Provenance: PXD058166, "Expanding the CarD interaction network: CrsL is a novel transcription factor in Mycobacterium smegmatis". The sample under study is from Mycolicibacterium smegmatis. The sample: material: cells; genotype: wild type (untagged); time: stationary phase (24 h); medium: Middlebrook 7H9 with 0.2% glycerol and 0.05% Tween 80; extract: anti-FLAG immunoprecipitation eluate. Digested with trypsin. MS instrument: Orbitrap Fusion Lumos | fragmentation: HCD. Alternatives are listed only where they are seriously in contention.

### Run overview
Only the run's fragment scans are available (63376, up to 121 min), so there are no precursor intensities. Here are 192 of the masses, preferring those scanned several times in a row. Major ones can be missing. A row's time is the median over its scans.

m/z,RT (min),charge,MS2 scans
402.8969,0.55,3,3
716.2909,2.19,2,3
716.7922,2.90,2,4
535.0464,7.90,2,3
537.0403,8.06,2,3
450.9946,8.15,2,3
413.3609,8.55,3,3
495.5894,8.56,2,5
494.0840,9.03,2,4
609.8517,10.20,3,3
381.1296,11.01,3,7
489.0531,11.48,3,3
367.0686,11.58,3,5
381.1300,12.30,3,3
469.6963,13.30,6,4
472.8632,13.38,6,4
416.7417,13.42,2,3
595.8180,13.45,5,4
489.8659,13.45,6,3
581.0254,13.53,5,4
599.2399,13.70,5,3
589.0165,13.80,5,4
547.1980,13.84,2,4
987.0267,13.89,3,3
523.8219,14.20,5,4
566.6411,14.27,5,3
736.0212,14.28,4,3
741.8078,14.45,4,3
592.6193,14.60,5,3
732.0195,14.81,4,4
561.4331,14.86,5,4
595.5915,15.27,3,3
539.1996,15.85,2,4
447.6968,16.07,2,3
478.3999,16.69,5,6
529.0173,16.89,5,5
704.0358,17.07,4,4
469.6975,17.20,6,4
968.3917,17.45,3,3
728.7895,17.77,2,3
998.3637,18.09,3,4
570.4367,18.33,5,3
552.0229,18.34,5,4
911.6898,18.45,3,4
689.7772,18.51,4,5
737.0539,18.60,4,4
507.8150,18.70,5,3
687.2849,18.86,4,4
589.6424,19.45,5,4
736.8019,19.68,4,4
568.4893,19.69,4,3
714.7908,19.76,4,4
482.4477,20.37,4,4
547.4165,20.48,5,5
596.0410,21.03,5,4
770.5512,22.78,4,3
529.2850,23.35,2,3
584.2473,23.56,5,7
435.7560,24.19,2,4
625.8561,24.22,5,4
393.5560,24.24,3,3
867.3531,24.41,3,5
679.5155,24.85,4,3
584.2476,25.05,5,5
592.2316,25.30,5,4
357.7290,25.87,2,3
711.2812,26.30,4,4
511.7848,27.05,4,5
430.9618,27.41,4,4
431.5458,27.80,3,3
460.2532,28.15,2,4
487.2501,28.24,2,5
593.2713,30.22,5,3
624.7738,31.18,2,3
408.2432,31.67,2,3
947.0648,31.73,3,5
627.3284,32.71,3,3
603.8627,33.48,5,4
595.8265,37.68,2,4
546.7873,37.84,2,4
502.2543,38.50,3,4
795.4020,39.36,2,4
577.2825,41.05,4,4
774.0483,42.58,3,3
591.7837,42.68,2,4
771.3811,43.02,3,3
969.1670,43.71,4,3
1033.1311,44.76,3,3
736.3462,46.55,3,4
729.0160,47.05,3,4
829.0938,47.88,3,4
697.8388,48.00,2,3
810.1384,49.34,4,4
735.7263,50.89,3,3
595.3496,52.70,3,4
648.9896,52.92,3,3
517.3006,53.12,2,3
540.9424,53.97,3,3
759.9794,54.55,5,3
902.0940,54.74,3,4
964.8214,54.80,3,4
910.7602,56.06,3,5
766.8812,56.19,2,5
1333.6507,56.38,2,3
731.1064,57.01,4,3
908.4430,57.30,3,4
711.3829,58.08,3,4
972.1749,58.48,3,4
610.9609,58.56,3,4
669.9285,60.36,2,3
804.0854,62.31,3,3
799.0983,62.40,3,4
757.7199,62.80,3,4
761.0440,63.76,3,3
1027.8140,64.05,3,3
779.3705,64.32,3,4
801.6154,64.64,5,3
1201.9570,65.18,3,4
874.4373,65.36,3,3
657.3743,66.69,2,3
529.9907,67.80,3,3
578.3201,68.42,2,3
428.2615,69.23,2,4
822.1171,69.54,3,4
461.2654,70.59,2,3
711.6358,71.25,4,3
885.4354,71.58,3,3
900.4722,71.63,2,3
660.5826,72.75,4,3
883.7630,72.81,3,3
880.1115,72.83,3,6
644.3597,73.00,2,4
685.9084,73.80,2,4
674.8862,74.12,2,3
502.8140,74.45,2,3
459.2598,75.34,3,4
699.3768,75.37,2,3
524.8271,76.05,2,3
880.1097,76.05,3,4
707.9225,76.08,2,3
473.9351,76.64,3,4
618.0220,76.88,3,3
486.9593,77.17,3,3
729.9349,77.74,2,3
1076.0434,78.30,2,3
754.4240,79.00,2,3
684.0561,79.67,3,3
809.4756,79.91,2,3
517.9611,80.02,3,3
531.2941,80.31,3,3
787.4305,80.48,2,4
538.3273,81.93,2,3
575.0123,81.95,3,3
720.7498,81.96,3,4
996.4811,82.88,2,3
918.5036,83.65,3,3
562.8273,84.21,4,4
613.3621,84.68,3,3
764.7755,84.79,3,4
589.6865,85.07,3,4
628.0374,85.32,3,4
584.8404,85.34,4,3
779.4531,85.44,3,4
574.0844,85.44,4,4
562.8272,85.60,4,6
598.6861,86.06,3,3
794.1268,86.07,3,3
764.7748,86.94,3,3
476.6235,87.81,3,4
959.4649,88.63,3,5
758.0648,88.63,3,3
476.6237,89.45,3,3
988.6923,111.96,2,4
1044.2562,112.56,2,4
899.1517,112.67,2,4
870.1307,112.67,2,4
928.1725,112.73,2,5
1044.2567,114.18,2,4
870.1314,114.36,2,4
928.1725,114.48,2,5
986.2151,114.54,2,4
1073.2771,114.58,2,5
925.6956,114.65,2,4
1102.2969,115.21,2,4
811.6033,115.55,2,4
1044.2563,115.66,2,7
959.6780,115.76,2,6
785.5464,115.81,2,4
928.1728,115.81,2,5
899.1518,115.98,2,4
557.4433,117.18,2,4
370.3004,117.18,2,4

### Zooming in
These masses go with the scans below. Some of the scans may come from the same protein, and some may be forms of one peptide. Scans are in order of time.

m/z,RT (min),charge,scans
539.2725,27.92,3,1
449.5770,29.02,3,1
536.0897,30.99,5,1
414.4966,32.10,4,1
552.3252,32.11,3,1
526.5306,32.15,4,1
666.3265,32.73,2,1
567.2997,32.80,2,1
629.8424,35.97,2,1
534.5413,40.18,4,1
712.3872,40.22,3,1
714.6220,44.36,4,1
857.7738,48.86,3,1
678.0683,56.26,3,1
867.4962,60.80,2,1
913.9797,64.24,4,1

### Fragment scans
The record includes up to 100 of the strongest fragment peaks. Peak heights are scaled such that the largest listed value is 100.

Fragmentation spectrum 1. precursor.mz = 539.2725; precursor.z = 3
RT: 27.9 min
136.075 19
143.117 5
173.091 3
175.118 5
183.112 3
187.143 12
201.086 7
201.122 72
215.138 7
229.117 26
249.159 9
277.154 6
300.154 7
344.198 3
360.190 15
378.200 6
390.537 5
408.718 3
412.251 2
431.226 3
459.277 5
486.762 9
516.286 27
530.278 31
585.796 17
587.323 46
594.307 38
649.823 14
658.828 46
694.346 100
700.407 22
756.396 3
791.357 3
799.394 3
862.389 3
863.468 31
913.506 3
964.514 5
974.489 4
What each peak is: y1 175.118; y4 459.277; y6++ 344.198; y7++ 408.718; y9++ 486.762; y10++ 530.278; y11++ 594.307; y12++ 658.828; y13++ 694.346; b2 229.117; b3 300.154; y11-NH3++ 585.796; y12-H2O++ 649.823; a2 201.122; internal AE-CO 173.091; internal AE 201.086
Interpretation: DLAEQSGVELDRAGR, secure, 99%
From: NADH:ubiquinone reductase (non-electrogenic) (ndh, A0QYD6)

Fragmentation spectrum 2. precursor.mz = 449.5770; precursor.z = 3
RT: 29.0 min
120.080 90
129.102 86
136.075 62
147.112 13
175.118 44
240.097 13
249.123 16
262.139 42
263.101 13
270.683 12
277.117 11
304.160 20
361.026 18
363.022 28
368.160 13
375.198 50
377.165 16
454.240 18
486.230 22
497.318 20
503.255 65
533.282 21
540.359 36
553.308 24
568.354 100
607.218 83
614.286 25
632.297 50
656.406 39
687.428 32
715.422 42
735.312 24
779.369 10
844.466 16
What each peak is: y1 175.118; y2 304.160; y3 375.198; y4 503.255; y5 632.297; y6 779.369; b5 497.318; b6 568.354; b7 715.422; b8 844.466; y4-NH3 486.230; y5-H2O 614.286; a6 540.359; a7 687.428; internal FE-CO 249.123; internal FE 277.117; immonium F 120.080
Interpretation: GRILGAFEQAER, secure, 99%
From: NADH:ubiquinone reductase (non-electrogenic) (ndh, A0QYD6)

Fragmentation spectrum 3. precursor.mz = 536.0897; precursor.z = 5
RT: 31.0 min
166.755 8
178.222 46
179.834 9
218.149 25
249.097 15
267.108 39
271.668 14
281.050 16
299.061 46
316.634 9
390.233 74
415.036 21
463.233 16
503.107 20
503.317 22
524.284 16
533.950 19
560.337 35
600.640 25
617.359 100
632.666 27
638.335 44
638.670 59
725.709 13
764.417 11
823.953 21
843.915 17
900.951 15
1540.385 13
What each peak is: y2 218.149; y4 390.233; y5 503.317; y6 560.337; y7 617.359; b2 267.108; b19+++ 638.335; y6-H2O++ 271.668; b2-H2O 249.097; b19+++ isotope 638.670
Interpretation: [+42.0106]-SHPGATASDRHKVVIIGSGFGGLTAAK, probable, 90%
From: NADH:ubiquinone reductase (non-electrogenic) (ndh, A0QYD6)

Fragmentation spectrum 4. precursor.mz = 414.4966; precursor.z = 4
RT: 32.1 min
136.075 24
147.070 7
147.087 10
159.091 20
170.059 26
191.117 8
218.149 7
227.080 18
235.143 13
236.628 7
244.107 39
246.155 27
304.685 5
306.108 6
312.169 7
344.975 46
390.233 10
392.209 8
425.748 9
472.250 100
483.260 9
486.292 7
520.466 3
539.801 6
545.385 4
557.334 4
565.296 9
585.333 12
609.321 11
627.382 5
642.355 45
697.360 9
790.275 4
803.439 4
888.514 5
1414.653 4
What each peak is: y2 218.149; y4 390.233; y11++ 483.260; y12++ 539.801; y5-NH3 486.292; y9-H2O 803.439
Interpretation: HKVVIIGSGFGGLTAAK, probable, 90%
From: NADH:ubiquinone reductase (non-electrogenic) (ndh, A0QYD6)

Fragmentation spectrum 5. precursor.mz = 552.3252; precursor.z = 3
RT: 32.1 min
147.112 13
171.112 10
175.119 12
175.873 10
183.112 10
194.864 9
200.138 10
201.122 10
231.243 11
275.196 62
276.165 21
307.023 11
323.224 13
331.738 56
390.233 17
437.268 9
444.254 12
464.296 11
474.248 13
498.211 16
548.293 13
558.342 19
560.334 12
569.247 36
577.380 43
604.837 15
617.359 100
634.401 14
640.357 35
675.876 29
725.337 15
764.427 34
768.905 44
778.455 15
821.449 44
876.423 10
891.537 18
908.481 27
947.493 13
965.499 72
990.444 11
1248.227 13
Against scan 3, this peptide measures about 1021.46 Da lighter. The peaks in common include that scan's y4, y6 and y7.
What each peak is: y1 147.112; y4 390.233; y6 560.334; y7 617.359; y8 764.427; y9 821.449; y10 908.481; y11 965.499; b4 464.296; b5 577.380; b9 891.537; y2-H2O 200.138; y2-NH3 201.122; y11-H2O 947.493; y11-H2O++ 474.248; b9-H2O++ 437.268; internal IG 171.112
Interpretation: HKVVIIGSGFGGLTAAK, secure, 99%
From: NADH:ubiquinone reductase (non-electrogenic) (ndh, A0QYD6)

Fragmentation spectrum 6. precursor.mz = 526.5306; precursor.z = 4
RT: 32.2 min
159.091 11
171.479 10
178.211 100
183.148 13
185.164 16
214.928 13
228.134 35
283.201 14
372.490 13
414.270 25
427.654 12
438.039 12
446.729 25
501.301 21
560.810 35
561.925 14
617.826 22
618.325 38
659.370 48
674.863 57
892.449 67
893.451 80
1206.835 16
What each peak is: y4 414.270; y5 501.301; y7 659.370; immonium W 159.091
Interpretation: RIESAC[+57.0215]KVWSAGVSASPLGK, uncertain, 60%
From: NADH:ubiquinone reductase (non-electrogenic) (ndh, A0QYD6), if the peptide is right

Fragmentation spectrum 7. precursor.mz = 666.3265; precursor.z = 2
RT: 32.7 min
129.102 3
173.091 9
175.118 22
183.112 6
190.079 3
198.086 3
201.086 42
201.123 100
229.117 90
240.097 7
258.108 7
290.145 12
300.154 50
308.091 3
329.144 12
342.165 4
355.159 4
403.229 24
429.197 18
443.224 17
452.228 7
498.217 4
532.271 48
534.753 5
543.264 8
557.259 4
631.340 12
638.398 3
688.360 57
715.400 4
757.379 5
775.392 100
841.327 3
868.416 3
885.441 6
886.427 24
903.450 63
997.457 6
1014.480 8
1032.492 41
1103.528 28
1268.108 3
Relative to scan 1, the neutral mass is about 284.16 Da lighter. Recurring here: that scan's b2, b3 and y1. Shifted by that mass, divided by the ion's charge: scan 1's y11++ to 452.228 (y8++ here).
What each peak is: y1 175.118; y2 290.145; y3 403.229; y4 532.271; y5 631.340; y6 688.360; y7 775.392; y8 903.450; y8++ 452.228; y9 1032.492; y10 1103.528; b2 229.117; b3 300.154; b4 429.197; b5 557.259; y7-H2O 757.379; y8-H2O 885.441; y8-NH3 886.427; y8-H2O++ 443.224; y9-H2O 1014.480; y10-H2O++ 543.264; a2 201.123; internal AE-CO 173.091; internal AE 201.086; internal EQ-H2O 240.097; internal EQ 258.108; internal AEQ 329.144
Interpretation: DLAEQSGVELDR, secure, 99%
From: NADH:ubiquinone reductase (non-electrogenic) (ndh, A0QYD6)

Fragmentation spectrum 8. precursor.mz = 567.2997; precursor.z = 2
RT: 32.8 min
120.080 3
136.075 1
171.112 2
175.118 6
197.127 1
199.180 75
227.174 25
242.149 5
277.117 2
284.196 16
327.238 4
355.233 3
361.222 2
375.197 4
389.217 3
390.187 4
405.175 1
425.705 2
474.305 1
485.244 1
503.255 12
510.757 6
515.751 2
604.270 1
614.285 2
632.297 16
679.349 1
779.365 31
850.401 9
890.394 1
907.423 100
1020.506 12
Relative to scan 2, this peptide measures about 213.12 Da lighter. Shared peaks include scan 2's y1, y3, y4, y5 and y6. Moved by the same mass: that scan's b5 to 284.196 (b3 here), b6 to 355.233 (b4 here).
What each peak is: y1 175.118; y3 375.197; y4 503.255; y5 632.297; y6 779.365; y6++ 390.187; y7 850.401; y7++ 425.705; y8 907.423; y9 1020.506; y9++ 510.757; b2 227.174; b3 284.196; b4 355.233; y4-H2O 485.244; y5-H2O 614.285; y8-NH3 890.394; a2 199.180; a4 327.238; internal LG 171.112; internal LGA 242.149; internal FE 277.117; internal LGAF 389.217; internal FEQ 405.175; immonium F 120.080
Interpretation: ILGAFEQAER, secure, 99%
From: NADH:ubiquinone reductase (non-electrogenic) (ndh, A0QYD6)

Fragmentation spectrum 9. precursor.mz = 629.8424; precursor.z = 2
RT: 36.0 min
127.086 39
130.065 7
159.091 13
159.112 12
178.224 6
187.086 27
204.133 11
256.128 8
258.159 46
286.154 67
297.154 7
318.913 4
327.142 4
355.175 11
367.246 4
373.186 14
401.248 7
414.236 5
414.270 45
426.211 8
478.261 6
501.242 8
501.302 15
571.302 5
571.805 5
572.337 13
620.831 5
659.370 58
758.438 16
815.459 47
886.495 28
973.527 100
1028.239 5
What each peak is: y2 204.133; y4 414.270; y5 501.302; y6 572.337; y7 659.370; y8 758.438; y9 815.459; y10 886.495; y11 973.527; b2 286.154; b3 373.186; b5 501.242; y11-H2O++ 478.261; y12-H2O++ 571.302; b3-H2O 355.175; b4-H2O 426.211; a2 258.159; prec-H2O++ 620.831; internal ASP 256.128; immonium W 159.091; y12-H2O++ isotope 571.805
Interpretation: VWSAGVSASPLGK, secure, 99%
From: NADH:ubiquinone reductase (non-electrogenic) (ndh, A0QYD6)

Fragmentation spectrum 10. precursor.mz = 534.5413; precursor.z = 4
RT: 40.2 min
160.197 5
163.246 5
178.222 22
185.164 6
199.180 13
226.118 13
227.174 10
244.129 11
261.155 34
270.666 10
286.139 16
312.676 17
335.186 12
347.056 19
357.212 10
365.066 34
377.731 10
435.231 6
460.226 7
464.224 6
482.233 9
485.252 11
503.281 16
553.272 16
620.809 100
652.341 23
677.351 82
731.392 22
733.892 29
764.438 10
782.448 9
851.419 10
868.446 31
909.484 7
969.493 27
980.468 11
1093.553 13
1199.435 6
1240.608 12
What each peak is: y2 261.155; y4 503.281; y6 731.392; y7 868.446; y8 969.493; y8++ 485.252; y11 1240.608; y11++ 620.809; y12++ 677.351; y13++ 733.892; b6++ 335.186; b7 782.448; y2-NH3 244.129; y7-NH3 851.419; b5-NH3 553.272; b6-NH3 652.341; b7-H2O 764.438; internal LL-CO 199.180; internal LL 227.174; internal LGD 286.139
Interpretation: QKNAQVLLGDVTHIDLENK, probable, 90%
From: NADH:ubiquinone reductase (non-electrogenic) (ndh, A0QYD6)

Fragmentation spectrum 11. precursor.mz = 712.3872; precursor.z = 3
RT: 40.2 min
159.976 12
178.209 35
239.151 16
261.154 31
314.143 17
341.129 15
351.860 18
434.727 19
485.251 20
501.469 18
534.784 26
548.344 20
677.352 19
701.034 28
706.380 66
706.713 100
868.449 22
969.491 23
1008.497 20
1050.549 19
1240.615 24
The same neutral mass as scan 10, in a different charge state and at about the same time. Recurring here: scan 10's y2, y7, y8, y8++, y11 and y12++.
What each peak is: y2 261.154; y7 868.449; y7++ 434.727; y8 969.491; y8++ 485.251; y9++ 534.784; y11 1240.615; y12++ 677.352; b2-H2O 239.151; b10-NH3 1050.549; prec-H2O+++ 706.380; prec-NH3+++ 706.713; internal NAQ 314.143
Interpretation: QKNAQVLLGDVTHIDLENK, probable, 90%
From: NADH:ubiquinone reductase (non-electrogenic) (ndh, A0QYD6)

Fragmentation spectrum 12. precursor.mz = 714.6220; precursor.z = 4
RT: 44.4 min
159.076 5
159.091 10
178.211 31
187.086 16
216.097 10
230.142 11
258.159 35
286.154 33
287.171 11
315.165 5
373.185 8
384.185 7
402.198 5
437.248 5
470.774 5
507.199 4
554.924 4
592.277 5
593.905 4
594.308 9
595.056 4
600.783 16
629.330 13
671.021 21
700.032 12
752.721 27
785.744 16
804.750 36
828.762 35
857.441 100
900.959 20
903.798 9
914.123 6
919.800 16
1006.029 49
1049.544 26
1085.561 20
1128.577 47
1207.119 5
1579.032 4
What each peak is: y4++ 230.142; y11++ 594.308; y17++ 900.959; y19++ 1006.029; y19+++ 671.021; y20++ 1049.544; y20+++ 700.032; y22++ 1128.577; y22+++ 752.721; y23+++ 785.744; y24+++ 804.750; y26+++ 857.441; b2 286.154; b3 373.185; a2 258.159; internal SA 159.076; internal QS 216.097; internal SAGV 315.165; immonium W 159.091
Interpretation: VWSAGVSASPLGKDLAEQSGVELDRAGR, probable, 90%
From: NADH:ubiquinone reductase (non-electrogenic) (ndh, A0QYD6)

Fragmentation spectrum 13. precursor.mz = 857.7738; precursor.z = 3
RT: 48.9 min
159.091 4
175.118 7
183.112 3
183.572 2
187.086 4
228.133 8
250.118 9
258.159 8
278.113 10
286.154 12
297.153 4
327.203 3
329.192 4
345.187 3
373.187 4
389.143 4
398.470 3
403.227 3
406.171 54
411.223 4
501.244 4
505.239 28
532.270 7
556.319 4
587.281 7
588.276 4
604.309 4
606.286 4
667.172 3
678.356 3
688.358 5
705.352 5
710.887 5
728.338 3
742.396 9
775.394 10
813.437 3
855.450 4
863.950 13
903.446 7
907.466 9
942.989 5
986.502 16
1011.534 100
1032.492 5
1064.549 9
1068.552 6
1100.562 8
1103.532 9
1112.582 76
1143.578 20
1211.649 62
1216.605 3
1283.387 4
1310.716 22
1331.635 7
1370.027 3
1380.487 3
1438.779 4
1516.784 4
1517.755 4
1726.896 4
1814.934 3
Relative to scan 12, this peptide measures about 284.16 Da lighter. Shared peaks include that scan's b2 and b3. Shifted by that mass, divided by the ion's charge: that scan's y19++ to 863.950 (y16++ here), y20++ to 907.466 (y17++ here), y22++ to 986.502 (y19++ here).
What each peak is: y1 175.118; y3 403.227; y4 532.270; y6 688.358; y7 775.394; y8 903.446; y9 1032.492; y10 1103.532; y11 1216.605; y12 1331.635; y16 1726.896; y16++ 863.950; y17++ 907.466; y18++ 942.989; y19++ 986.502; y21++ 1064.549; y23++ 1143.578; b2 286.154; b3 373.187; b5 501.244; b12 1112.582; b14++ 678.356; y16-NH3++ 855.450; a2 258.159; a3 345.187; internal AGV 228.133; immonium W 159.091
Interpretation: VWSAGVSASPLGKDLAEQSGVELDR, secure, 99%
From: NADH:ubiquinone reductase (non-electrogenic) (ndh, A0QYD6)
Likely also present: NYQVVTPTAWNIGPR [z=2] - b2 278.113; y3 329.192; b3 406.171; b4 505.239; y5 556.319; b5 604.309; b6 705.352; y6 742.396; y7 813.437; y9 1011.534; y11 1211.649; y12 1310.716; y13 1438.779

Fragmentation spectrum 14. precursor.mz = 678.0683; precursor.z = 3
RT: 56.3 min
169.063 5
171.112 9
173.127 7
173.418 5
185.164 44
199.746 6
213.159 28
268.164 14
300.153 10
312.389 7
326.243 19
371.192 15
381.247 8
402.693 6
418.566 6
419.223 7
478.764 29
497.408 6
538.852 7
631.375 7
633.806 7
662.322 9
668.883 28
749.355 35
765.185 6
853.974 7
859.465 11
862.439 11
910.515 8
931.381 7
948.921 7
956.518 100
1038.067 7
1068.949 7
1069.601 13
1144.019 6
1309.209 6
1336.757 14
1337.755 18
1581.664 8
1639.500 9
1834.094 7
What each peak is: y6 631.375; y8 859.465; y9 956.518; y9++ 478.764; y10 1069.601; y13 1336.757; y13++ 668.883; y17++ 853.974; y18++ 910.515; b2 213.159; b3 326.243; a2 185.164; internal AV 171.112; internal PAV 268.164; internal LDA 300.153; internal LDAA 371.192; internal PAVL 381.247; y13 isotope 1337.755
Interpretation: VILLDAAPAVLPPMGEKLGK, probable, 90%
From: NADH:ubiquinone reductase (non-electrogenic) (ndh, A0QYD6)

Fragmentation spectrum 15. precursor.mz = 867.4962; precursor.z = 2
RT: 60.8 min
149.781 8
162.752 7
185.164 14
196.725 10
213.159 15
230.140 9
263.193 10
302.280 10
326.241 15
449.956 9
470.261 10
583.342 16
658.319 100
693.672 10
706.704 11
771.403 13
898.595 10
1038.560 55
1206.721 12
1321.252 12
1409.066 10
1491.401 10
Against scan 14, the neutral mass is about 298.21 Da lighter. Shared peaks include that scan's b2 and b3. Moved by the same mass: scan 14's y9 to 658.319 (y6 here), y10 to 771.403 (y7 here), y13 to 1038.560 (y10 here).
What each peak is: y6 658.319; y7 771.403; y10 1038.560; b2 213.159; b3 326.241; a2 185.164
Interpretation: VILLDAAPAVLPPMGEK, probable, 90%
From: NADH:ubiquinone reductase (non-electrogenic) (ndh, A0QYD6)

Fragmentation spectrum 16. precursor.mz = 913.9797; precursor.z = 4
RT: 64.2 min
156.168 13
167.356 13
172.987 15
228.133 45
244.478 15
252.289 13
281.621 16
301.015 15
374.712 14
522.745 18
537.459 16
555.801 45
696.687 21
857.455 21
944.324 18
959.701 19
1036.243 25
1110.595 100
What each peak is: y9 857.455; y12 1110.595; y12++ 555.801; b2 228.133
Interpretation: VQPDLTLPGHPNVFVVGDMAAVEGVPGVAQGAIQGGR, uncertain, 60%
From: NADH:ubiquinone reductase (non-electrogenic) (ndh, A0QYD6), if the peptide is right

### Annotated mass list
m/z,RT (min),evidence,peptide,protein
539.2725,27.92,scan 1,DLAEQSGVELDRAGR,ndh
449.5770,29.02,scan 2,GRILGAFEQAER,ndh
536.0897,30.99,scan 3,[+42.0106]-SHPGATASDRHKVVIIGSGFGGLTAAK,ndh
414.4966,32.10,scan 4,HKVVIIGSGFGGLTAAK,ndh
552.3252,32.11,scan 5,HKVVIIGSGFGGLTAAK,ndh
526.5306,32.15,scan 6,RIESAC[+57.0215]KVWSAGVSASPLGK (uncertain),"ndh, if the peptide is right"
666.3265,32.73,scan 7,DLAEQSGVELDR,ndh
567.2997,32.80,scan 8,ILGAFEQAER,ndh
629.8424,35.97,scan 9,VWSAGVSASPLGK,ndh
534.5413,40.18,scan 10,QKNAQVLLGDVTHIDLENK,ndh
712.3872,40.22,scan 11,QKNAQVLLGDVTHIDLENK,ndh
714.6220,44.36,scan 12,VWSAGVSASPLGKDLAEQSGVELDRAGR,ndh
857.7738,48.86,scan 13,VWSAGVSASPLGKDLAEQSGVELDR,ndh
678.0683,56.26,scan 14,VILLDAAPAVLPPMGEKLGK,ndh
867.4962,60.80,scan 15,VILLDAAPAVLPPMGEK,ndh
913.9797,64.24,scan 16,VQPDLTLPGHPNVFVVGDMAAVEGVPGVAQGAIQGGR (uncertain),"ndh, if the peptide is right"

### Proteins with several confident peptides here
- Scans 1, 2, 3, 4, 5, 7, 8, 9, 10, 11, 12, 13, 14 and 15: 12 peptides of NADH:ubiquinone reductase (non-electrogenic) (ndh, A0QYD6). These scans cover residues 2-28, 76-94, 146-157, 208-227 and 272-299 of its 457 residues. Scans 6 and 16 may belong here too.